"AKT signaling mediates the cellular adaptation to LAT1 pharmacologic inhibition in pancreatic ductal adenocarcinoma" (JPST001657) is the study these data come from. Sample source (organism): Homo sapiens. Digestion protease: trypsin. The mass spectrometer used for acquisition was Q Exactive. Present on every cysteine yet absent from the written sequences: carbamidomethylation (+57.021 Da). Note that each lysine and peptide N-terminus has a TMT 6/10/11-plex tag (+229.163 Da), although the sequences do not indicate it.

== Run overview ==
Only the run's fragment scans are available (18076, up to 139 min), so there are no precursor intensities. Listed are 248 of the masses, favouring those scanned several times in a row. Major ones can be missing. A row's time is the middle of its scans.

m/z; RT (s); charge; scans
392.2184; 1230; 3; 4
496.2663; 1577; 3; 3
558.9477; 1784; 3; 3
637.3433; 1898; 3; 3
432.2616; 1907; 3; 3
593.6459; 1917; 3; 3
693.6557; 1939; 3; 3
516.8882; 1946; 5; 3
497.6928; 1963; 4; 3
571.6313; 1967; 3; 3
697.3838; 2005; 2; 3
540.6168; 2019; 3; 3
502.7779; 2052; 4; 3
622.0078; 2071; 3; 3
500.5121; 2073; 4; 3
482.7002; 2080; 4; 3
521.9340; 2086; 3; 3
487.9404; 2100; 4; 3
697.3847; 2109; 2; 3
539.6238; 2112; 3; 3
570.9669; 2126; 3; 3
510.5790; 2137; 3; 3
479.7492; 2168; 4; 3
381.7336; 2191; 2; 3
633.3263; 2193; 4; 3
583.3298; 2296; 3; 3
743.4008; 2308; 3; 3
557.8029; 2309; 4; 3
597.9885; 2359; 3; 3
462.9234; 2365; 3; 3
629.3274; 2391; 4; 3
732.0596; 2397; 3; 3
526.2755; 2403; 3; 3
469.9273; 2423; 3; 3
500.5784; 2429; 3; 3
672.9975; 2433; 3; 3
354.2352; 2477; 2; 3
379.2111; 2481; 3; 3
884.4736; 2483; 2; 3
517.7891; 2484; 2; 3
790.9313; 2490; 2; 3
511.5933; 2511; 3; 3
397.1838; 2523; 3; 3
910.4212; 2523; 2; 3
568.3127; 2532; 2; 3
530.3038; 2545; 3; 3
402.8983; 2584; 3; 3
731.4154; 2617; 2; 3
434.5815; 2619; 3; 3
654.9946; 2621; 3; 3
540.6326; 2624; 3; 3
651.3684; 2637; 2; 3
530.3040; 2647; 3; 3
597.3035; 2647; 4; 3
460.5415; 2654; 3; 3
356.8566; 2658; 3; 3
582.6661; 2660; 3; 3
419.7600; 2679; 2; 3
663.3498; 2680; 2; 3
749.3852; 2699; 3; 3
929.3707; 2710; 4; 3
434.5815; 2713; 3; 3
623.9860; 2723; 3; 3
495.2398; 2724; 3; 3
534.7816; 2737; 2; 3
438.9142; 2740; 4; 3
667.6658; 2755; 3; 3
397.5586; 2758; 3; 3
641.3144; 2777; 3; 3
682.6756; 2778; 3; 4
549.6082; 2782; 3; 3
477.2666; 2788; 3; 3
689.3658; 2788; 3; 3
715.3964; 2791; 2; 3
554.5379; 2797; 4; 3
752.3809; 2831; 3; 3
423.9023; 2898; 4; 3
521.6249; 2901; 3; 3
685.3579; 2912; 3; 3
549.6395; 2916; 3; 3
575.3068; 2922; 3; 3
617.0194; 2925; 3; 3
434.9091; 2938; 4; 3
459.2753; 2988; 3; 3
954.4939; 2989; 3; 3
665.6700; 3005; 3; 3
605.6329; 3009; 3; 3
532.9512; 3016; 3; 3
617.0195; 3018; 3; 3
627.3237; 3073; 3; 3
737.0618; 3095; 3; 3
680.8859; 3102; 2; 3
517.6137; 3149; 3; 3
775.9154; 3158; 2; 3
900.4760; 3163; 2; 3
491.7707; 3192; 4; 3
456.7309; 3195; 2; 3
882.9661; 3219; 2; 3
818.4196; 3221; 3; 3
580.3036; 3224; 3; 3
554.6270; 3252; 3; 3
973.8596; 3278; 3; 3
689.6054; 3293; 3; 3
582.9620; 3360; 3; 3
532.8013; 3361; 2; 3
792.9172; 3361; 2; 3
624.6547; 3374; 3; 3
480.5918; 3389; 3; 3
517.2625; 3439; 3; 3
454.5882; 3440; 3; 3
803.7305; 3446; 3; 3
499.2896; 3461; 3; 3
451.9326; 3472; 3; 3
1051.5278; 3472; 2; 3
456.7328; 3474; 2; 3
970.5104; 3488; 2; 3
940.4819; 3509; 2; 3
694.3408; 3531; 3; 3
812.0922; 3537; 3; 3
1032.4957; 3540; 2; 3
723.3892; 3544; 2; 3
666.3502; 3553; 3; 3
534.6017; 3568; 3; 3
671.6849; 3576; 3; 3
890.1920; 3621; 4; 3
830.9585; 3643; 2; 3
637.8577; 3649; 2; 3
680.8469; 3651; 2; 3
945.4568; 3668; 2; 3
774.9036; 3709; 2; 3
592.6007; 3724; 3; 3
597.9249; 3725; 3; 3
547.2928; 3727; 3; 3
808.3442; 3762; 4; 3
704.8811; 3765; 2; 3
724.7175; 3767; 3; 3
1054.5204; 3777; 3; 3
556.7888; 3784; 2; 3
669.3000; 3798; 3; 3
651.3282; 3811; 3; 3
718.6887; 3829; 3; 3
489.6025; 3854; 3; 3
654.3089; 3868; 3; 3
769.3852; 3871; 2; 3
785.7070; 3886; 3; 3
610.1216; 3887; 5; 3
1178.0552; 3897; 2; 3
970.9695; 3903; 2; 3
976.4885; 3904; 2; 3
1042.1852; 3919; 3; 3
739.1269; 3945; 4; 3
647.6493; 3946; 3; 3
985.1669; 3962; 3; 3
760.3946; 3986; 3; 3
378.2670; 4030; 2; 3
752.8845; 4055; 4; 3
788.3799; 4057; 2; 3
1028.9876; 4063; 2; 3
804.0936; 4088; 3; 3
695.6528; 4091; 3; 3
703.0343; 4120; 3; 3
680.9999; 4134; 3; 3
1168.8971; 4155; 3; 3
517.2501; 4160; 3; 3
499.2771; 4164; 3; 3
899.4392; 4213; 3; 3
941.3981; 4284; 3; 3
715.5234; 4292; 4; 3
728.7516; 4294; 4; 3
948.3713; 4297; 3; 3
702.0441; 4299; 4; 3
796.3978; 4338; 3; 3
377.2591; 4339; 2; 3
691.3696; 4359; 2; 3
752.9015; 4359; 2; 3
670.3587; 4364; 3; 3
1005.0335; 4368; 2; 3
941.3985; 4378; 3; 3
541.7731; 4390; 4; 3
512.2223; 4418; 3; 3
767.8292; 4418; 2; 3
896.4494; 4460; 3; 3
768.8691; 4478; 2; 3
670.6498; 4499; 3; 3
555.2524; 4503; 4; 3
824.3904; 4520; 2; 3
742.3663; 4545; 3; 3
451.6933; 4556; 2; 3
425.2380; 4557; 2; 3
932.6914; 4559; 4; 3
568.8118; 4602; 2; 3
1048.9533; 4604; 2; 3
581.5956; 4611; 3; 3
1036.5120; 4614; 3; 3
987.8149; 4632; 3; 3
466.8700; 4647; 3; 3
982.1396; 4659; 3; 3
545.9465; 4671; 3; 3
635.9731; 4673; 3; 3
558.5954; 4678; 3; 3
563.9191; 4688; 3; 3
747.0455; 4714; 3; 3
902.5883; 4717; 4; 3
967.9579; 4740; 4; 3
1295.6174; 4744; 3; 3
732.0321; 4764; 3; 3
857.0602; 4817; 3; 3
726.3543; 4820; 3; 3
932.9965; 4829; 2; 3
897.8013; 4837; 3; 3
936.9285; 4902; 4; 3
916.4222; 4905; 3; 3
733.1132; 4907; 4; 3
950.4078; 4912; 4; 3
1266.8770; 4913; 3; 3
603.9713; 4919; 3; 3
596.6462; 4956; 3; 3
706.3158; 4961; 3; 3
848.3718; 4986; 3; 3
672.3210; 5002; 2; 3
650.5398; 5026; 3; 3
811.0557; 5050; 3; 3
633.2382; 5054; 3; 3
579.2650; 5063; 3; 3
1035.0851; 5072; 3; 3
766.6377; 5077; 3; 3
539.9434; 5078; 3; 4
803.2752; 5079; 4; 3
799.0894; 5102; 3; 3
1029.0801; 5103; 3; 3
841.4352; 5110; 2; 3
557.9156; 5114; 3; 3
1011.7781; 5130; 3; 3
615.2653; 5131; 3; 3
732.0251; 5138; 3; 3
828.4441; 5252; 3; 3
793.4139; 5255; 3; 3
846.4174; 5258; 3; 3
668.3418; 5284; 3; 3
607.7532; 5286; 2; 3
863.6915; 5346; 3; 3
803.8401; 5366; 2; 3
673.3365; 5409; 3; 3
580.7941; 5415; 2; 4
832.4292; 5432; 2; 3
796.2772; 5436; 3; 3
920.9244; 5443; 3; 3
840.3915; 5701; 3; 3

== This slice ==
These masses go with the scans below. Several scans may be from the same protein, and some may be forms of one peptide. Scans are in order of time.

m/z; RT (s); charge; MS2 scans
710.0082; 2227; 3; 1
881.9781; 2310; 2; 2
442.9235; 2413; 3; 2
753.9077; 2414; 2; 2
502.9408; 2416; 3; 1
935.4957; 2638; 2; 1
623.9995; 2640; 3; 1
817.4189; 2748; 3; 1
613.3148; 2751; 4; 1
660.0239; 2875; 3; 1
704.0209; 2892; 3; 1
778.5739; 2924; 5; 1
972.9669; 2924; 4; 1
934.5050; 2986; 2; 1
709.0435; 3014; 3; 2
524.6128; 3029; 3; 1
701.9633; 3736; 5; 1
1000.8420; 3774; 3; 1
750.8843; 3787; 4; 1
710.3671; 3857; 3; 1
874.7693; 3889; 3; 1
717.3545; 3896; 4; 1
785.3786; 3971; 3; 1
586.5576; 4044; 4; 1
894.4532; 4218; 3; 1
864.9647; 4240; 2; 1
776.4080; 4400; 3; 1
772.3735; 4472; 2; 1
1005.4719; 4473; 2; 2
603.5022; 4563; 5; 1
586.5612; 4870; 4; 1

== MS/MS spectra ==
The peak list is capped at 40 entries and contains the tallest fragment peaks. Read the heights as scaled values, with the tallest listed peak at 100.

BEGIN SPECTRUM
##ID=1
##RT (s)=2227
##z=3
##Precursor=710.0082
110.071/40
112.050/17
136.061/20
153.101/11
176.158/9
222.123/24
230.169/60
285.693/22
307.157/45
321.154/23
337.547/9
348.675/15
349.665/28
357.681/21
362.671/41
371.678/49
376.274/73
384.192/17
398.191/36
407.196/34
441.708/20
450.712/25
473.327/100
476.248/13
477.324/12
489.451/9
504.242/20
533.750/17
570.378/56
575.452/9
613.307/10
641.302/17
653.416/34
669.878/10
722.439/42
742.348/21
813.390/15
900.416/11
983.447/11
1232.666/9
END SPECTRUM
Proposed peptides:
- NCHTASTTTSST[Phospho]PPK	80%
- NCHTASTTTSS[Phospho]TPPK	5%
- NCHTASTTTS[Phospho]STPPK	5%
Protein: G-protein-signaling modulator 2 (GPSM2, P81274)
Fragment ions for the first candidate:
imm(H) 110.071
intact tag 230.169
y3^2+ 285.693
b3^2+ 321.154
b4-H2O^2+ 362.671
b4^2+ 371.678
y1 376.274
b5-H2O^2+ 398.191
b5^2+ 407.196
b6-H2O^2+ 441.708
b6^2+ 450.712
y2 473.327
a2 476.248
b2 504.242
y3 570.378
a3 613.307
b3 641.302
y4-H3PO4 653.416
b4 742.348
b5 813.390
b6 900.416
b7-H2O 983.447

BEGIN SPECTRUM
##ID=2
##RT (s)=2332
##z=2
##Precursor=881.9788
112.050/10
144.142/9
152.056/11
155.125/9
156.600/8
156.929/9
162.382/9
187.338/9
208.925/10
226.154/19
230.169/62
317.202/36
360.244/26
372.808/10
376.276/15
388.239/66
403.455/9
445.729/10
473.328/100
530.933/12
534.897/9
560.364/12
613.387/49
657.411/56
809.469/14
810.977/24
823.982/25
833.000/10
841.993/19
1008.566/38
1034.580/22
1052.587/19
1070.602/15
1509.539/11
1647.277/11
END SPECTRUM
Proposed peptides:
- SIEASVHVS[Phospho]APK	70%
- none of these	30%
Protein: Protein AHNAK2 (AHNAK2, Q8IVF2), if the peptide is right
Fragment ions:
intact tag 230.169
b1 317.202
y1 376.276
y2 473.328
y4-H3PO4 613.387
p-H3PO4^2+ 833.000
b8-H2O 1034.580
b8 1052.587

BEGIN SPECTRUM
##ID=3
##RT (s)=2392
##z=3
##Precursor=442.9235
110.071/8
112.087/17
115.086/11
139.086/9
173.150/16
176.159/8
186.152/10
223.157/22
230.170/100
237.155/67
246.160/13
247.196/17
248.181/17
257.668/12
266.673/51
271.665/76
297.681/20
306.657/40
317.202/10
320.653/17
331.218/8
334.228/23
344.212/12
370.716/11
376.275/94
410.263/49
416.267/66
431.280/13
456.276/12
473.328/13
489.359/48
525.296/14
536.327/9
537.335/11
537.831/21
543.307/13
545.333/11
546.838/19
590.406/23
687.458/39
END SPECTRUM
Proposed peptides:
- SRS[Phospho]PTIK	99%
Protein: Arginine/serine-rich protein PNISR (PNISR, Q8TF01)
Fragment ions:
imm(R-NH3) 112.087
intact tag 230.170
b2^2+ 237.155
b3-H3PO4^2+ 271.665
b1 317.202
b3^2+ 320.653
b5-H3PO4^2+ 370.716
y1 376.275
p-H3PO4^3+ 410.263
b2-NH3 456.276
y2 489.359
y3 590.406
y4 687.458

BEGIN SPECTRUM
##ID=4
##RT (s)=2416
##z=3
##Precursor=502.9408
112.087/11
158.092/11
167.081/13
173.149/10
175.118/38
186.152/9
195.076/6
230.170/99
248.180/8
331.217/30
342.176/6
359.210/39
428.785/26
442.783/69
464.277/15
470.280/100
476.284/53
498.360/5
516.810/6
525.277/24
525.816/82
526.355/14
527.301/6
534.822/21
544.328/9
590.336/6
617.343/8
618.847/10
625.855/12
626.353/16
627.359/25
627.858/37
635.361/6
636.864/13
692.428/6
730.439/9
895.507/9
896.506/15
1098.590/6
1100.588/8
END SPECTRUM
Proposed peptides:
- EPAKPS[Phospho]PSR	55%
- EPAKPSPS[Phospho]R	45%
Protein: RalA-binding protein 1 (RALBP1, Q15311)
Fragment ions for the first candidate:
imm(R-NH3) 112.087
y1-NH3 158.092
y1 175.118
intact tag 230.170
a1 331.217
y3-NH3 342.176
b1 359.210
b4^2+ 442.783
p-H3PO4^3+ 470.280
y5-H3PO4 525.277
b6-H3PO4^2+ 525.816
int. PAK 526.355
b3 527.301

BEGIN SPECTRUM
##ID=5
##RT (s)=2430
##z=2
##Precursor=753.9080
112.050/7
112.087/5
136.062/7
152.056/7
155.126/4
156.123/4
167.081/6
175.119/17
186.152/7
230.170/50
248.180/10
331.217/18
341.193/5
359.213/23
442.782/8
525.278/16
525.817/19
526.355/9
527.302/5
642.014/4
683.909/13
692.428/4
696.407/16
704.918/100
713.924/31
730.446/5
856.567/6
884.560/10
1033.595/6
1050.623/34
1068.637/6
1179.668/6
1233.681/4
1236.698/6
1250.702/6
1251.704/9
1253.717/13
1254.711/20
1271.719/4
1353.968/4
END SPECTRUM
Proposed peptides:
- EPAKPSPS[Phospho]R	95%
- EPAKPS[Phospho]PSR	5%
Protein: RalA-binding protein 1 (RALBP1, Q15311)
Fragment ions for the first candidate:
imm(R-NH3) 112.087
y1 175.119
intact tag 230.170
a1 331.217
y3-H3PO4 341.193
b1 359.213
b4^2+ 442.782
y5-H3PO4 525.278
b6-H2O^2+ 525.817
int. PAK 526.355
b3 527.302
p-H3PO4^2+ 704.918
a4 856.567
b4 884.560
b6 1068.637

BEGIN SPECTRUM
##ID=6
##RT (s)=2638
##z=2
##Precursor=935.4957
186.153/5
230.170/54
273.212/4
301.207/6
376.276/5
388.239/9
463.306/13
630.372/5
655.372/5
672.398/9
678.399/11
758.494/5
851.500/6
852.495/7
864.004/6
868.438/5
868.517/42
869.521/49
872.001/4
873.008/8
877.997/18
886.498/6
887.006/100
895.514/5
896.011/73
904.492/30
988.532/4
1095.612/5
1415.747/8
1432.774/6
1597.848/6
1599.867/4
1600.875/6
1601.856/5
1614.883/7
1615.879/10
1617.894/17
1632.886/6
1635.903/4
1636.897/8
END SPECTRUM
Proposed peptides:
- ASAGRLT[Phospho]PESQSK	99%
Protein: Synaptojanin-1 (SYNJ1, O43426)
Fragment ions:
intact tag 230.170
a1 273.212
b1 301.207
y1 376.276
b2 388.239
y2 463.306
b5-NH3 655.372
b5 672.398
y4 678.399
b7-H3PO4 868.517
p-H3PO4^2+ 886.498
y6 904.492

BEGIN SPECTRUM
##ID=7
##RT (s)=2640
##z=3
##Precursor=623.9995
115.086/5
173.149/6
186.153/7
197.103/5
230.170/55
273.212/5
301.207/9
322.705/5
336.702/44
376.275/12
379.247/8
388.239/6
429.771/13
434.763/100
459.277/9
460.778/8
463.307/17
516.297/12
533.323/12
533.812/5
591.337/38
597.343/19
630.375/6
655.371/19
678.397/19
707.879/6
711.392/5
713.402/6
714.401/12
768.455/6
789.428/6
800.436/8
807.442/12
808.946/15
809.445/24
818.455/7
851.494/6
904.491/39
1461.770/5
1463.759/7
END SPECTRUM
Same neutral mass as scan 6, in a different charge state and at about the same time. Shared peaks include scan 6's b1, b2, y1, y2, y4 and y6.
Proposed peptides:
- ASAGRLT[Phospho]PESQSK	99%
Protein: Synaptojanin-1 (SYNJ1, O43426)
Fragment ions:
intact tag 230.170
a1 273.212
b1 301.207
b5^2+ 336.702
y1 376.275
b2 388.239
b7-H3PO4^2+ 434.763
b3 459.277
y2 463.307
b4 516.297
p-H3PO4^3+ 591.337
b5-NH3 655.371
y4 678.397
b6-NH3 768.455
y5-H2O 789.428
y5 807.442
y6 904.491

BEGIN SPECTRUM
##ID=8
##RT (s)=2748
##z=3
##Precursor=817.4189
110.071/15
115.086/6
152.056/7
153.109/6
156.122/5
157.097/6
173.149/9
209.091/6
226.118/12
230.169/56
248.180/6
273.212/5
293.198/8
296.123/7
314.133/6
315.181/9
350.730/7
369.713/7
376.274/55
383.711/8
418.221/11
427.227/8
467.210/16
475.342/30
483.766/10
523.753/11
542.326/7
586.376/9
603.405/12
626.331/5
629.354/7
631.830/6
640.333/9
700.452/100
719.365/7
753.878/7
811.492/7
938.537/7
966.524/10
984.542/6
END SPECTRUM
Proposed peptides:
- SRS[Phospho]SHSLPSEASSQPQVK	50%
- S[Phospho]RSSHSLPSEASSQPQVK	25%
- SRSS[Phospho]HSLPSEASSQPQVK	25%
Protein: Synaptojanin-1 (SYNJ1, O43426)
Fragment ions for the first candidate:
imm(H) 110.071
int. QP 226.118
intact tag 230.169
int. PSE-H2O 296.123
int. PSE 314.133
b4-H3PO4^2+ 315.181
y4^2+ 350.730
y1 376.274
b5-H3PO4^2+ 383.711
b6-H3PO4^2+ 427.227
b6-H2O^2+ 467.210
y2 475.342
b7-H3PO4^2+ 483.766
b7-H2O^2+ 523.753
b3-H3PO4 542.326
y3-NH3 586.376
y3 603.405
b4-H3PO4 629.354
b10-H3PO4^2+ 640.333
y4 700.452
b12-H3PO4^2+ 719.365
y5-NH3 811.492
b7-H3PO4 966.524

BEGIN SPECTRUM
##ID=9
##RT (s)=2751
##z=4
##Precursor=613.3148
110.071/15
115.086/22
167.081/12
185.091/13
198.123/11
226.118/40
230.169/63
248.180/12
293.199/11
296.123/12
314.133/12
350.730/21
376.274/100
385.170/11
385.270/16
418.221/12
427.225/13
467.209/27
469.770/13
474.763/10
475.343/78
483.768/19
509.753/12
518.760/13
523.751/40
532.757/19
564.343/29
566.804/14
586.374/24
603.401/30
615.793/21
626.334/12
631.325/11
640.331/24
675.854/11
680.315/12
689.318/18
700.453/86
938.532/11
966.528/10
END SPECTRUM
Proposed peptides:
- SRSSHS[Phospho]LPSEASSQPQVK	30%
- SRSS[Phospho]HSLPSEASSQPQVK	30%
- SRS[Phospho]SHSLPSEASSQPQVK	15%
- S[Phospho]RSSHSLPSEASSQPQVK	10%
Protein: Synaptojanin-1 (SYNJ1, O43426)
Fragment ions for the first candidate:
imm(H) 110.071
int. PS-H2O 167.081
int. PS 185.091
int. QP-CO 198.123
int. QP 226.118
intact tag 230.169
int. PSE-H2O 296.123
int. PSE 314.133
y4^2+ 350.730
y1 376.274
int. PSEA 385.170
b6-H3PO4^2+ 427.225
b6-H2O^2+ 467.209
y2 475.343
b7-H3PO4^2+ 483.768
b7-H2O^2+ 523.751
b7^2+ 532.757
y3-NH3 586.374
y3 603.401
b9-H2O^2+ 615.793
b10-H3PO4^2+ 640.331
b11-H3PO4^2+ 675.854
b10-H2O^2+ 680.315
b10^2+ 689.318
y4 700.453
b7-H3PO4 966.528

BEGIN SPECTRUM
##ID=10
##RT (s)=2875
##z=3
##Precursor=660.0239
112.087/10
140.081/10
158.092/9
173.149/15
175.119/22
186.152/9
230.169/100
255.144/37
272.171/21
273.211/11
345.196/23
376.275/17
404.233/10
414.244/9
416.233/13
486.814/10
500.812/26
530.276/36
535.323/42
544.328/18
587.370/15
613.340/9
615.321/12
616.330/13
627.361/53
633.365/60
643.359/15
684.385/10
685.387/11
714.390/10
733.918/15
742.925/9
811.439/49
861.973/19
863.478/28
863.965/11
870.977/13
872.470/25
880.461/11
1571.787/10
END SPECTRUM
Proposed peptides:
- DANIKS[Phospho]PTAQAAPR	99%
Protein: Isoform 2 of KH domain-containing RNA-binding protein QKI (QKI, Q96PU8-3) (or a close relative)
Fragment ions:
imm(R-NH3) 112.087
y1-NH3 158.092
y1 175.119
intact tag 230.169
y2-NH3 255.144
y2 272.171
b1 345.196
y4 414.244
b2 416.233
b5^2+ 500.812
b3 530.276
b6-H3PO4^2+ 535.323
y6 613.340
p-H3PO4^3+ 627.361
b4 643.359
y7 714.390
b10-H3PO4^2+ 733.918
y8 811.439
y9-H3PO4 880.461

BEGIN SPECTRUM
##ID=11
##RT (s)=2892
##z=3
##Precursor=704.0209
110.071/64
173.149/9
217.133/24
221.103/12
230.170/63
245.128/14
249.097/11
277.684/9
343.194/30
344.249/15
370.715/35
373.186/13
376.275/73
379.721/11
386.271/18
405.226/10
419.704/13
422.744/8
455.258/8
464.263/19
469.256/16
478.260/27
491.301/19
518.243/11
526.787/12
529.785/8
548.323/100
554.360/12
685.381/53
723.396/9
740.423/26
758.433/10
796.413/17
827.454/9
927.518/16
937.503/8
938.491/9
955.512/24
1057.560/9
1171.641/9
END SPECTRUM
Proposed peptides:
- RVS[Phospho]ADSQPFQHGDK	98%
Protein: E3 ubiquitin-protein ligase MIB2 (MIB2, Q96AX9)
Fragment ions:
imm(H) 110.071
int. PF-CO 217.133
intact tag 230.170
int. PF 245.128
b3-H3PO4^2+ 277.684
y4^2+ 343.194
b5-H3PO4^2+ 370.715
int. QPF 373.186
y1 376.275
b1 386.271
b5^2+ 419.704
b7-H3PO4^2+ 478.260
y2 491.301
b7-H2O^2+ 518.243
b8-H3PO4^2+ 526.787
y3 548.323
b3-H3PO4 554.360
y4 685.381
b5-H3PO4 740.423
y5-NH3 796.413
b6-H3PO4 827.454
b7-H3PO4 955.512
y7 1057.560

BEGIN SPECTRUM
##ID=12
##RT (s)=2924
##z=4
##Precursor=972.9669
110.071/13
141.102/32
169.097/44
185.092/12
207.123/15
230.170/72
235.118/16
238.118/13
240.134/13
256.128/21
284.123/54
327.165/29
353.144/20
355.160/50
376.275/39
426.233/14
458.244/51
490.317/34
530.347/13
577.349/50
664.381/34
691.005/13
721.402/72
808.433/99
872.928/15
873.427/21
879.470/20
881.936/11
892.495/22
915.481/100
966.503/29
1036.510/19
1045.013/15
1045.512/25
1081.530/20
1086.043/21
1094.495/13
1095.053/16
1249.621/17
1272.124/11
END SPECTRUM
Proposed peptides:
- RAGSSASS[Phospho]PPSASSSPHPSAAVPAADPADSASGSSNK	70%
- RAGSSAS[Phospho]SPPSASSSPHPSAAVPAADPADSASGSSNK	10%
- none of these	20%
Protein: Terminal nucleotidyltransferase 4B (TENT4B, Q8NDF8), if the peptide is right
Fragment ions for the first candidate:
imm(H) 110.071
int. PA-CO 141.102
int. PA 169.097
int. PS 185.092
int. PH-CO 207.123
intact tag 230.170
int. PH 235.118
int. PSA-H2O 238.118
int. PAA 240.134
int. PSA 256.128
int. ADP 284.123
int. PSAA 327.165
int. PAAD 355.160
y1 376.275
int. PSAAV 426.233
b8-H3PO4^2+ 458.244
y2 490.317
y3 577.349
y4 664.381
y5 721.402
y6 808.433
y7 879.470
b17-H3PO4^2+ 881.936
b8-H3PO4 915.481
y8 966.503
b21-H3PO4^2+ 1045.013
b21-H3PO4^2+ isotope 1045.512
y9 1081.530
y11 1249.621

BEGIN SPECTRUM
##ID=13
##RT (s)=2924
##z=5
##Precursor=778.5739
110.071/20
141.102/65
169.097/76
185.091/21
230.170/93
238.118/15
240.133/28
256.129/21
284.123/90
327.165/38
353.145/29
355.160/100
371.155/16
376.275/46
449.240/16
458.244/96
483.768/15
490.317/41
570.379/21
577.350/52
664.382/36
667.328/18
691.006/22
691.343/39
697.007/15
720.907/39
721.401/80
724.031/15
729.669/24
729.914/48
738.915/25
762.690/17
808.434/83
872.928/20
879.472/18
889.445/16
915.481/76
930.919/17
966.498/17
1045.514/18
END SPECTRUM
Proposed peptides:
- RAGSSASS[Phospho]PPSASSSPHPSAAVPAADPADSASGSSNK	70%
- RAGSSAS[Phospho]SPPSASSSPHPSAAVPAADPADSASGSSNK	10%
- none of these	20%
Protein: Terminal nucleotidyltransferase 4B (TENT4B, Q8NDF8), if the peptide is right
Fragment ions for the first candidate:
imm(H) 110.071
int. PA-CO 141.102
int. PA 169.097
int. PS 185.091
intact tag 230.170
int. PSA-H2O 238.118
int. PAA 240.133
int. PSA 256.129
int. ADP 284.123
int. PSAA 327.165
int. PAAD 355.160
int. PADS 371.155
y1 376.275
b8-H3PO4^2+ 458.244
y2 490.317
y3 577.350
y4 664.382
y5 721.401
b21^3+ 729.669
b22^3+ 762.690
y6 808.434
y7 879.472
b8-H3PO4 915.481
b17^2+ 930.919
y8 966.498

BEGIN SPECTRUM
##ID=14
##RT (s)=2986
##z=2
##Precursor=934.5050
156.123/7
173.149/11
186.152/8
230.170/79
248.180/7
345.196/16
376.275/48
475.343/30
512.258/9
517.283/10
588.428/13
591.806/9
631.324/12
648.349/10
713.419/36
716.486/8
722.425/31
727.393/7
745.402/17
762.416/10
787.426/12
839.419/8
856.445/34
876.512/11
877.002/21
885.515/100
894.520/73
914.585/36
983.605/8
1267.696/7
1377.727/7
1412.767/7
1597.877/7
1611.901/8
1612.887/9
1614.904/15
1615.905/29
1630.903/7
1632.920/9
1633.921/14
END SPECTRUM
Proposed peptides:
- DATNRS[Phospho]PTQIVK	99%
Protein: Rho GTPase-activating protein 32 (ARHGAP32, A7KAX9)
Fragment ions:
intact tag 230.170
b1 345.196
y1 376.275
y2 475.343
b3 517.283
y3 588.428
b9-H3PO4^2+ 591.806
b4 631.324
b10-H3PO4^2+ 648.349
y11-H3PO4^2+ 713.419
y4 716.486
y11^2+ 762.416
b5 787.426
b6-H3PO4 856.445
p-H3PO4^2+ 885.515
y6 914.585
y7-H3PO4 983.605

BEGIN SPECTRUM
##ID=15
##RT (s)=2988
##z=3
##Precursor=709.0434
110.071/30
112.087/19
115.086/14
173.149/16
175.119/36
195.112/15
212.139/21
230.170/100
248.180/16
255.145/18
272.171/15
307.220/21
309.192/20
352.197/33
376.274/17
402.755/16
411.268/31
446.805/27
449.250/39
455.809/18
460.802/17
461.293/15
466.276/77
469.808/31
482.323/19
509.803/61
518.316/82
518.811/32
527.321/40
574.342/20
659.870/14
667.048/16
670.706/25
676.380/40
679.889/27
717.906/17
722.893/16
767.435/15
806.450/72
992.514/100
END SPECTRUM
Proposed peptides:
- LRRPS[Phospho]VN[Deamidated]GEPGSVPPPR	90%
Protein: EH domain-binding protein 1-like protein 1 (EHBP1L1, Q8N3D4)
Fragment ions:
imm(R-NH3) 112.087
y1 175.119
int. PP 195.112
intact tag 230.170
y2-NH3 255.145
y2 272.171
y3-NH3 352.197
b5-H3PO4^2+ 411.268
y4-NH3 449.250
b6-H3PO4^2+ 460.802
y4 466.276
b2-NH3 482.323
b7-H3PO4^2+ 518.316
b10-H3PO4^2+ 659.870
p-H3PO4^3+ 676.380
y8 806.450
y10 992.514

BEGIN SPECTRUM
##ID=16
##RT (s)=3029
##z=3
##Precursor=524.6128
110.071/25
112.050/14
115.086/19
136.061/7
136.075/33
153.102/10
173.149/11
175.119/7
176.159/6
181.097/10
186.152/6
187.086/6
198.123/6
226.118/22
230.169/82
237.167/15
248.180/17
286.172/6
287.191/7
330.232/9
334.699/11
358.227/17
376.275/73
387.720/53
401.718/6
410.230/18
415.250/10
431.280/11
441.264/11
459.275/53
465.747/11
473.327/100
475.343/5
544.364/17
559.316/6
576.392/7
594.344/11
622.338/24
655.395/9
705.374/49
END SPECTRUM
Proposed peptides:
- GATYT[Phospho]PQAPK	99%
Protein: Pleckstrin homology domain-containing family O member 1 (PLEKHO1, Q53GL0)
Fragment ions:
imm(Y) 136.075
int. PQ-CO 198.123
int. PQ 226.118
intact tag 230.169
y2^2+ 237.167
b1 287.191
a2 330.232
b2 358.227
y1 376.275
a3 431.280
b3-H2O 441.264
b3 459.275
y2 473.327
y3 544.364
a4 594.344
b4 622.338
y4-NH3 655.395
b5-H3PO4 705.374

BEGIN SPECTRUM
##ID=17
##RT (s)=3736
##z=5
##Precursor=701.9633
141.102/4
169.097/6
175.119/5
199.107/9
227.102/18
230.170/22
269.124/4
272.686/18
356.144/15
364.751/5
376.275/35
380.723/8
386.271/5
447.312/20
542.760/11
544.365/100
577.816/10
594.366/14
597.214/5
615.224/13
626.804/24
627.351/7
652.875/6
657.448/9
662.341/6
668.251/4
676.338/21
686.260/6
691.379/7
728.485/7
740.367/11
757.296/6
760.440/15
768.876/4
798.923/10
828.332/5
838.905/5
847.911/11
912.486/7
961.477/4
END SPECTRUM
Proposed peptides:
- RHAPS[Phospho]PEPAVQGTGVAGVPEESGDAAAIPAK selected as M+1	99%
Protein: Uracil-DNA glycosylase (UNG, P13051)
Fragment ions:
int. AP-CO 141.102
int. AP 169.097
int. PE-CO 199.107
int. PE 227.102
intact tag 230.170
y3^2+ 272.686
int. PEE 356.144
y1 376.275
b5-H3PO4^2+ 380.723
b1 386.271
y2 447.312
b7^2+ 542.760
y3 544.365
b9-H3PO4^2+ 577.816
b3 594.366
int. PEESGD 615.224
b9^2+ 626.804
b10-H3PO4^2+ 627.351
y4 657.448
b10^2+ 676.338
b11-H3PO4^2+ 691.379
y5 728.485
b11^2+ 740.367
b5-H3PO4 760.440
b12^2+ 768.876
b14-H3PO4^2+ 798.923
b14-H2O^2+ 838.905
b14^2+ 847.911
b17-H3PO4^2+ 912.486
b17^2+ 961.477

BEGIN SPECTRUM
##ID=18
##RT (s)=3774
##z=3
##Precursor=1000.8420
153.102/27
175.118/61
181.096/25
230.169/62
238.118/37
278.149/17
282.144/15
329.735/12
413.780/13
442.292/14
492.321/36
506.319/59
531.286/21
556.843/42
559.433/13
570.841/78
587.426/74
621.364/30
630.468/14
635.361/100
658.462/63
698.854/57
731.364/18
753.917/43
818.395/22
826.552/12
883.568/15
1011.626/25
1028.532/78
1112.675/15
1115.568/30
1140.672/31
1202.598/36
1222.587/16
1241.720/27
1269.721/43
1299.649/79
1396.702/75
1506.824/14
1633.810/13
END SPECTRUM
Proposed peptides:
- KAPAGQEEPGT[Phospho]PPSSPLSAEQLDR	99%
Protein: Uracil-DNA glycosylase (UNG, P13051)
Fragment ions:
y1 175.118
intact tag 230.169
int. PPS 282.144
b2^2+ 329.735
b4^2+ 413.780
b5^2+ 442.292
b6^2+ 506.319
y4 531.286
a1 559.433
b7^2+ 570.841
b1 587.426
a2 630.468
b8^2+ 635.361
b2 658.462
y13^2+ 698.854
y6 731.364
b11-H3PO4^2+ 753.917
y7 818.395
b4 826.552
b5 883.568
b6 1011.626
y9 1028.532
a7 1112.675
y10 1115.568
b7 1140.672
y11 1202.598
a8 1241.720
b8 1269.721
y12 1299.649
y13 1396.702
b11-H3PO4 1506.824
y16-H3PO4 1633.810

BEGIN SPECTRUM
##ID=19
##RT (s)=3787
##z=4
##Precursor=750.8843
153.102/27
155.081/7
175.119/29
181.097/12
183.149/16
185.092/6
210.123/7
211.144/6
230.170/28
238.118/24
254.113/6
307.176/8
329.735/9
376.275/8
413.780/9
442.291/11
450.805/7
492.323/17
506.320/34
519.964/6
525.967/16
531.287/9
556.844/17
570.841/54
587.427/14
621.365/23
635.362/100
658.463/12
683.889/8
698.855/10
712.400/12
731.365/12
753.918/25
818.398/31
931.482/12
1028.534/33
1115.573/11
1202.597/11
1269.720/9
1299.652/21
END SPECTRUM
Same neutral mass as scan 18, in a different charge state and at about the same time. Shared peaks include scan 18's y4, y6, y7, y9, y10, y11, y12 and y13^2+.
Proposed peptides:
- KAPAGQEEPGT[Phospho]PPSSPLSAEQLDR	99%
Protein: Uracil-DNA glycosylase (UNG, P13051)
Fragment ions:
int. PG 155.081
y1 175.119
int. PL-CO 183.149
int. PS 185.092
int. PL 211.144
intact tag 230.170
b2^2+ 329.735
b4^2+ 413.780
b5^2+ 442.291
b6^2+ 506.320
y4 531.287
b7^2+ 570.841
b1 587.427
b8^2+ 635.362
b2 658.463
b9^2+ 683.889
y13^2+ 698.855
b10^2+ 712.400
y6 731.365
b11-H3PO4^2+ 753.918
y7 818.398
y8 931.482
y9 1028.534
y10 1115.573
y11 1202.597
b8 1269.720
y12 1299.652

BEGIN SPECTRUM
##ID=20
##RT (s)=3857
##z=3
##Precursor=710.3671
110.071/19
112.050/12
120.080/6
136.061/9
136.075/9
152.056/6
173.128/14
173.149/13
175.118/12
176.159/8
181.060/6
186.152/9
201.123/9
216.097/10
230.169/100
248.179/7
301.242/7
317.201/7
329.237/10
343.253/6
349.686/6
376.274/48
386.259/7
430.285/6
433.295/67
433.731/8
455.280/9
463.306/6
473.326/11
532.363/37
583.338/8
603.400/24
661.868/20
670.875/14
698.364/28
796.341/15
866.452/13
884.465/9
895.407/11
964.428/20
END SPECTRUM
Proposed peptides:
- VGS[Phospho]QDVSLESSQAVGK	99%
Protein: Terminal nucleotidyltransferase 4B (TENT4B, Q8NDF8)
Fragment ions:
int. SL-CO 173.128
int. SL 201.123
int. SQ 216.097
intact tag 230.169
a1 301.242
b1 329.237
y1 376.274
b2 386.259
y2 433.295
b3-H3PO4 455.280
y3 532.363
b4-H3PO4 583.338
y4 603.400
b5-H3PO4 698.364
b5 796.341
b7-H3PO4 884.465
b6 895.407
b7-H2O 964.428

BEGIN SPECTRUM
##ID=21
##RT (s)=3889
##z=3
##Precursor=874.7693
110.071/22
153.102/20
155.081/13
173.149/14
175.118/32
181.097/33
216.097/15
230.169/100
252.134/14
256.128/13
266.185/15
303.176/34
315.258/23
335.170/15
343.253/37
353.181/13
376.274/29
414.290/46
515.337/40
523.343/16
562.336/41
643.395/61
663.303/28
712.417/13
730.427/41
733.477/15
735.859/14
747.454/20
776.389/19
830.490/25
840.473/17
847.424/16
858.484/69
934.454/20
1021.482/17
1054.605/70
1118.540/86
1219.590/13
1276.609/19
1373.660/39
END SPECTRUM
Proposed peptides:
- IATQSQIT[Phospho]PPGTPSSALSSGEQR	99%
Protein: Spindle and centriole-associated protein 1 (SPICE1, Q8N0Z3)
Fragment ions:
int. PG 155.081
y1 175.118
int. QS 216.097
intact tag 230.169
int. PPG 252.134
int. PGT 256.128
y2 303.176
a1 315.258
b1 343.253
int. PPGT 353.181
b2 414.290
b3 515.337
b4 643.395
y6 663.303
b5-H2O 712.417
b5 730.427
y15^2+ 735.859
y7 776.389
a6 830.490
b6-H2O 840.473
y8 847.424
b6 858.484
y9 934.454
y10 1021.482
b8-H3PO4 1054.605
y11 1118.540
y12 1219.590
y13 1276.609
y14 1373.660

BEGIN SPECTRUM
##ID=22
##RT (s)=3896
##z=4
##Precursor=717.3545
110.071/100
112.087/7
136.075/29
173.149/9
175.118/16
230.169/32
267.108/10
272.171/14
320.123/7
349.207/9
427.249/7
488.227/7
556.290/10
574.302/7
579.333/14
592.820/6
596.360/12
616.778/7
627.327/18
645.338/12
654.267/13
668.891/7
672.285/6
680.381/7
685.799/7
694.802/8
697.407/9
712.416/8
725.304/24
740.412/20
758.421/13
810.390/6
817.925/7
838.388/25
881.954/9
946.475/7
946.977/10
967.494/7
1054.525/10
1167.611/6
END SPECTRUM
Proposed peptides:
- S[Phospho]QEALHEQSSYILSSAETPARPR	99%
Protein: Ubiquitin carboxyl-terminal hydrolase 40 (USP40, Q9NVE5)
Fragment ions:
imm(H) 110.071
imm(R-NH3) 112.087
imm(Y) 136.075
y1 175.118
intact tag 230.169
int. HE 267.108
y2 272.171
y6^2+ 349.207
b2-H3PO4 427.249
b6^2+ 488.227
b3-H3PO4 556.290
y5-NH3 579.333
y11^2+ 592.820
y5 596.360
b8^2+ 616.778
b4-H3PO4 627.327
b3 654.267
y6-NH3 680.381
b10-H2O^2+ 694.802
y6 697.407
b4 725.304
b5-H3PO4 740.412
a5 810.390
y15^2+ 817.925
b5 838.388
y16^2+ 881.954
y17^2+ 946.475
y17^2+ isotope 946.977
y9-NH3 967.494
y10-NH3 1054.525
y11-NH3 1167.611

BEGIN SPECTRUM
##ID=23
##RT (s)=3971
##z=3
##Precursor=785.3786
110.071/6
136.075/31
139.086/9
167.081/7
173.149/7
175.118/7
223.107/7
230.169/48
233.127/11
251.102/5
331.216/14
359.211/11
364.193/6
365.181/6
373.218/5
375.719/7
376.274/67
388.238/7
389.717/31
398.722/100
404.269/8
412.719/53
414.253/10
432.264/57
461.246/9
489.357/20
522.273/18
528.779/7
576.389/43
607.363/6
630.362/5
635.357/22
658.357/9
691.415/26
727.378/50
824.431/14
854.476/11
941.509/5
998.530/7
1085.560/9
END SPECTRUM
Proposed peptides:
- TTPES[Phospho]PPYSSGSYDSIK	99%
Protein: Nucleolar protein 4-like (NOL4L, Q96MY1)
Fragment ions:
imm(Y) 136.075
int. YS-CO 223.107
intact tag 230.169
int. YS 251.102
b1 331.216
y1 376.274
a2 404.269
b2-H2O 414.253
b2 432.264
y2 489.357
y3 576.389
a4 630.362
b4 658.357
y4 691.415
b5-H3PO4 727.378
b6-H3PO4 824.431
y5 854.476
y6 941.509
y7 998.530
y8 1085.560

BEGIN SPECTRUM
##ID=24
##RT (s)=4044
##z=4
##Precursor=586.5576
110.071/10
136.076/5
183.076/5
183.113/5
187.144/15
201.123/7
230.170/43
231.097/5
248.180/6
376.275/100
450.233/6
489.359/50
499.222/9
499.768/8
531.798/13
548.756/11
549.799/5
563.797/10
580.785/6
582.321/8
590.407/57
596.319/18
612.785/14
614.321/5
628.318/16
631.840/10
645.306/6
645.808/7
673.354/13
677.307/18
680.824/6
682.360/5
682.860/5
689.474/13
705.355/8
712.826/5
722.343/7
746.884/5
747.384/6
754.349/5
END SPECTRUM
Proposed peptides:
- M[Oxidation]S[Phospho]RPEAVQEATEVTLK	99%
Protein: Protein AHNAK2 (AHNAK2, Q8IVF2)
Fragment ions:
int. VT-H2O 183.113
int. VT 201.123
intact tag 230.170
int. TE 231.097
y1 376.275
b6-H3PO4^2+ 450.233
y2 489.359
b6^2+ 499.222
b7-H3PO4^2+ 499.768
b7^2+ 548.756
b8-H3PO4^2+ 563.797
y3 590.407
b8^2+ 612.785
b9-H3PO4^2+ 628.318
b9^2+ 677.307
y4 689.474
b10^2+ 712.826
b11-H2O^2+ 754.349

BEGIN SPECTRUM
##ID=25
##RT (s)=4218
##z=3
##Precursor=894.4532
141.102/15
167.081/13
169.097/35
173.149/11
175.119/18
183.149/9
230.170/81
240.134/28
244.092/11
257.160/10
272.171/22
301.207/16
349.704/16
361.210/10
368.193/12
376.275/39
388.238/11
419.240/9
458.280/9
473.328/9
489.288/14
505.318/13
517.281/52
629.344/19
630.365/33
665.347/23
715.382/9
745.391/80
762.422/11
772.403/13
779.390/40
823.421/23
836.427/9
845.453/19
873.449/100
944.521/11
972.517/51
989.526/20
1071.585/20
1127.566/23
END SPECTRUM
Proposed peptides:
- ASEIDQVVPAAQSS[Phospho]PINCEK	70%
- ASEIDQVVPAAQS[Phospho]SPINCEK	20%
Protein: Ubiquitin carboxyl-terminal hydrolase 1 (USP1, O94782)
Fragment ions for the first candidate:
int. PA-CO 141.102
int. PA 169.097
intact tag 230.170
int. PAA 240.134
int. DQ 244.092
b1 301.207
int. PAAQ 368.193
y1 376.275
b2 388.238
a3 489.288
y2 505.318
b3 517.281
b4 630.365
y3 665.347
b5 745.391
y4 779.390
a6 845.453
b6 873.449
a7 944.521
b7 972.517
y6 989.526
b8 1071.585

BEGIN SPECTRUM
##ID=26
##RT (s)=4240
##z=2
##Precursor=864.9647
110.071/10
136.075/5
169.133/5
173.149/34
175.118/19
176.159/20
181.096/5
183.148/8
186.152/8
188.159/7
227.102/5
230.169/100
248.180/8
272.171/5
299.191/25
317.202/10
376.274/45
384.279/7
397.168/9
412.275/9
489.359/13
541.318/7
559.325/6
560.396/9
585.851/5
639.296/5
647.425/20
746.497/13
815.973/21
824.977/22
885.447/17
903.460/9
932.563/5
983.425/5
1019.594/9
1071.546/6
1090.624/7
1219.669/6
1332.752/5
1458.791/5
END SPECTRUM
Proposed peptides:
- S[Phospho]IEASADVSALK	99%
Protein: Protein AHNAK2 (AHNAK2, Q8IVF2)
Fragment ions:
intact tag 230.169
y1 376.274
b1 397.168
b2-H3PO4 412.275
y2 489.359
b3-H3PO4 541.318
y3 560.396
b3 639.296
y4 647.425
y5 746.497
p-H3PO4^2+ 815.973
b7-H3PO4 885.447
y7 932.563
b7 983.425
y8 1019.594
b9-H3PO4 1071.546
y9 1090.624
y10 1219.669
y11 1332.752

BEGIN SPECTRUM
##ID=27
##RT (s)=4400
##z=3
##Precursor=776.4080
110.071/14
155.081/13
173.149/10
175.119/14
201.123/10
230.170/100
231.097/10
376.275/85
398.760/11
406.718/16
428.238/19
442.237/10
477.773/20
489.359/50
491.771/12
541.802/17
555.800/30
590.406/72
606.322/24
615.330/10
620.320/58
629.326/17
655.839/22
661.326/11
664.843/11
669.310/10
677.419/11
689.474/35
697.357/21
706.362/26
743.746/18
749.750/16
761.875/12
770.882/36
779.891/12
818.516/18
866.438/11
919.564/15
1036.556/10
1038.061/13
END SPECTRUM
Against scan 24, the neutral mass is about 16.00 Da lighter. The peaks in common include that scan's y1, y2, y3 and y4. Moved by the same mass, divided by the ion's charge: scan 24's b9^2+ to 669.310.
Proposed peptides:
- MS[Phospho]RPEAVQEATEVTLK	99%
Protein: Protein AHNAK2 (AHNAK2, Q8IVF2)
Fragment ions:
int. VT 201.123
intact tag 230.170
int. TE 231.097
y1 376.275
b5-H3PO4^2+ 406.718
b6-H3PO4^2+ 442.237
y2 489.359
b7-H3PO4^2+ 491.771
b8-H3PO4^2+ 555.800
y3 590.406
b9-H3PO4^2+ 620.320
b10-H3PO4^2+ 655.839
b9^2+ 669.310
y4 689.474
b11-H3PO4^2+ 706.362
p-H3PO4^3+ 743.746
b12-H3PO4^2+ 770.882
y5 818.516
y6 919.564

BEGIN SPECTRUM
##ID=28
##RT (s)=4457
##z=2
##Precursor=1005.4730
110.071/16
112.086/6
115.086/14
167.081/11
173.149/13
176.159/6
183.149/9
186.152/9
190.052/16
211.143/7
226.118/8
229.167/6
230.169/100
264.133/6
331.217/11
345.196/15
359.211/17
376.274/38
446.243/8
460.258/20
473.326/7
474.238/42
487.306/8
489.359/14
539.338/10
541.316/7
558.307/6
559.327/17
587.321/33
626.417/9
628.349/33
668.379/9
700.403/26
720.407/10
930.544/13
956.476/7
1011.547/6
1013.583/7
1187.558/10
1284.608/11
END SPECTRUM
Proposed peptides:
- ETVS[Phospho]PPCFDEYK	99%
Protein: PR domain zinc finger protein 2 (PRDM2, Q13029)
Fragment ions:
intact tag 230.169
a1 331.217
b1 359.211
y1 376.274
b2 460.258
y2 539.338
b3-H2O 541.316
b3 559.327
b4-H3PO4 628.349
y3 668.379
p-H3PO4^2+ 956.476
y7 1187.558
y8 1284.608

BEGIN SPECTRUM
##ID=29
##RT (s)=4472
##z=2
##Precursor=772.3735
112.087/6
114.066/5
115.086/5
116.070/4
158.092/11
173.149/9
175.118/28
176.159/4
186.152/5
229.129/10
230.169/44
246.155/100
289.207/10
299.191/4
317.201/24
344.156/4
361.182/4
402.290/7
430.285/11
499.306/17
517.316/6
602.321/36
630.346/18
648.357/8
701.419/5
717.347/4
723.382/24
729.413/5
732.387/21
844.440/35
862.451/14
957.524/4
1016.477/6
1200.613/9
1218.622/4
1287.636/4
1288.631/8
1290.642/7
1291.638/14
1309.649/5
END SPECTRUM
Proposed peptides:
- SLS[Phospho]MVDLQDAR	99%
Protein: Disabled homolog 2-interacting protein (DAB2IP, Q5VWQ8)
Fragment ions:
imm(R-NH3) 112.087
y1-NH3 158.092
y1 175.118
y2-NH3 229.129
intact tag 230.169
y2 246.155
a1 289.207
b1 317.201
y3-NH3 344.156
y3 361.182
a2 402.290
b2 430.285
b3-H3PO4 499.306
y5 602.321
b4-H3PO4 630.346
y6 717.347
p-H3PO4^2+ 723.382
b5-H3PO4 729.413
b6-H3PO4 844.440
b7-H3PO4 957.524
y9-H3PO4 1016.477
b9-H3PO4 1200.613

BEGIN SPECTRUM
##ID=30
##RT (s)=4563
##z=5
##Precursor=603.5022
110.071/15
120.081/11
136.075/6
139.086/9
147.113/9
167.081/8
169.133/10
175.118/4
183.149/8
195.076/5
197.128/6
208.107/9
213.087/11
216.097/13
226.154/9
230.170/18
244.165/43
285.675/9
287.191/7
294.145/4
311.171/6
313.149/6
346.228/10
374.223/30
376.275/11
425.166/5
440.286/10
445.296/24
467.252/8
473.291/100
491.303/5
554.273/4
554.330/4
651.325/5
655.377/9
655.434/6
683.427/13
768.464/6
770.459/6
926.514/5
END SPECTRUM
Proposed peptides:
- GSVPLFWEQPGLQVGS[Phospho]HRVRMS[Phospho]R selected as M+1	55%
- none of these	45%
Protein: Synaptojanin-1 (SYNJ1, O43426), if the peptide is right
Fragment ions:
imm(H) 110.071
imm(F) 120.081
int. VP-CO 169.133
y1 175.118
int. VP 197.128
intact tag 230.170
b1 287.191
a2 346.228
b2 374.223
a3 445.296
b3 473.291
a5 655.434
b5 683.427

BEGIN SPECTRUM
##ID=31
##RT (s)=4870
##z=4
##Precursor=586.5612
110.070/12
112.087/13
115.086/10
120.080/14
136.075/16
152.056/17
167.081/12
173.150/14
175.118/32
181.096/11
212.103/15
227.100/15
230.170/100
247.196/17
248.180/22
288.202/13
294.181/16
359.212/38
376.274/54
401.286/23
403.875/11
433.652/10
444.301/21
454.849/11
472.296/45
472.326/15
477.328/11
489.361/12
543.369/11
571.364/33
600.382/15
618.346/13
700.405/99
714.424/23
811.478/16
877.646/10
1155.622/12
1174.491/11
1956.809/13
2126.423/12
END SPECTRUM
Proposed peptides:
- ELVEPLT[Phospho]PSGEAPNQALLR	90%
- ELVEPLTPS[Phospho]GEAPNQALLR	5%
Protein: Epidermal growth factor receptor (EGFR, P00533)
Fragment ions for the first candidate:
imm(R-NH3) 112.087
y1 175.118
int. PN 212.103
int. EP 227.100
intact tag 230.170
y2 288.202
b1 359.212
y3 401.286
a2 444.301
b2 472.296
y4 472.326
a3 543.369
b3 571.364
y5 600.382
b4 700.405
y6 714.424
y7 811.478

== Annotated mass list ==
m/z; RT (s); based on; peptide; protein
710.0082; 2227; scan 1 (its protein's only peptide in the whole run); NCHTASTTTSST[Phospho]PPK (site uncertain); GPSM2 (rests on one peptide)
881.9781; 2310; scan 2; SIEASVHVS[Phospho]APK (uncertain); AHNAK2, if the peptide is right
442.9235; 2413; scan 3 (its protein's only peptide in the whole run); SRS[Phospho]PTIK; PNISR (rests on one peptide)
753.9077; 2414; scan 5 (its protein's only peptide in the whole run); EPAKPSPS[Phospho]R (site uncertain); RALBP1 (rests on one peptide)
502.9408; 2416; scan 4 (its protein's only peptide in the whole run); EPAKPS[Phospho]PSR (site uncertain); RALBP1 (rests on one peptide)
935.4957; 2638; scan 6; ASAGRLT[Phospho]PESQSK; SYNJ1
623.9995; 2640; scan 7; ASAGRLT[Phospho]PESQSK; SYNJ1
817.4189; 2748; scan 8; SRS[Phospho]SHSLPSEASSQPQVK (site uncertain); SYNJ1
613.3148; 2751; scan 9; SRSSHS[Phospho]LPSEASSQPQVK (site uncertain); SYNJ1
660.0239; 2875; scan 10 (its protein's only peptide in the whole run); DANIKS[Phospho]PTAQAAPR; QKI (or a close relative) (rests on one peptide)
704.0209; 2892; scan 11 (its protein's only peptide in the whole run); RVS[Phospho]ADSQPFQHGDK; MIB2 (rests on one peptide)
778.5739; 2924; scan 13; RAGSSASS[Phospho]PPSASSSPHPSAAVPAADPADSASGSSNK (uncertain); TENT4B, if the peptide is right
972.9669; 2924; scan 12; RAGSSASS[Phospho]PPSASSSPHPSAAVPAADPADSASGSSNK (uncertain); TENT4B, if the peptide is right
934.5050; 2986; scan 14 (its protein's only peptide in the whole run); DATNRS[Phospho]PTQIVK; ARHGAP32 (rests on one peptide)
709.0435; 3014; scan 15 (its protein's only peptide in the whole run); LRRPS[Phospho]VN[Deamidated]GEPGSVPPPR; EHBP1L1 (rests on one peptide)
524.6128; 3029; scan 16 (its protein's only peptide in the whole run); GATYT[Phospho]PQAPK; PLEKHO1 (rests on one peptide)
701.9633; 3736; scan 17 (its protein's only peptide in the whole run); RHAPS[Phospho]PEPAVQGTGVAGVPEESGDAAAIPAK selected as M+1; UNG (rests on one peptide)
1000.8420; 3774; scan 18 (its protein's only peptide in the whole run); KAPAGQEEPGT[Phospho]PPSSPLSAEQLDR; UNG (rests on one peptide)
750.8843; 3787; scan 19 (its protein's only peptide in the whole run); KAPAGQEEPGT[Phospho]PPSSPLSAEQLDR; UNG (rests on one peptide)
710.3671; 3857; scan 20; VGS[Phospho]QDVSLESSQAVGK; TENT4B
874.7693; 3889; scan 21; IATQSQIT[Phospho]PPGTPSSALSSGEQR; SPICE1
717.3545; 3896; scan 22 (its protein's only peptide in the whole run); S[Phospho]QEALHEQSSYILSSAETPARPR; USP40 (rests on one peptide)
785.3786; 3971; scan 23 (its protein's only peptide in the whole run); TTPES[Phospho]PPYSSGSYDSIK; NOL4L (rests on one peptide)
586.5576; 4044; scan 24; M[Oxidation]S[Phospho]RPEAVQEATEVTLK; AHNAK2
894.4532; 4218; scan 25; ASEIDQVVPAAQSS[Phospho]PINCEK (site uncertain); USP1
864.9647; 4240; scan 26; S[Phospho]IEASADVSALK; AHNAK2
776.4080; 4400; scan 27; MS[Phospho]RPEAVQEATEVTLK; AHNAK2
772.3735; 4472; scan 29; SLS[Phospho]MVDLQDAR; DAB2IP
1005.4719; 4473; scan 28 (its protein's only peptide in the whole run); ETVS[Phospho]PPCFDEYK; PRDM2 (rests on one peptide)
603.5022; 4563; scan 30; GSVPLFWEQPGLQVGS[Phospho]HRVRMS[Phospho]R selected as M+1 (uncertain); SYNJ1, if the peptide is right
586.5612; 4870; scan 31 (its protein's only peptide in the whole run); ELVEPLT[Phospho]PSGEAPNQALLR (site uncertain); EGFR (rests on one peptide)

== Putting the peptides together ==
- Scans 6, 7, 8 and 9: 2 peptides of Synaptojanin-1 (SYNJ1, O43426). These scans cover residues 1214-1226 and 1290-1307 of its 1573 residues. Scan 30 may belong here too.
- Scans 17, 18 and 19: 2 peptides of Uracil-DNA glycosylase (UNG, P13051). These scans cover residues 19-73 of its 313 residues.
- Scans 24, 26 and 27: 2 peptides of Protein AHNAK2 (AHNAK2, Q8IVF2). These scans cover residues 101-116 and 2336-2347 of its 5795 residues. Scan 2 may belong here too.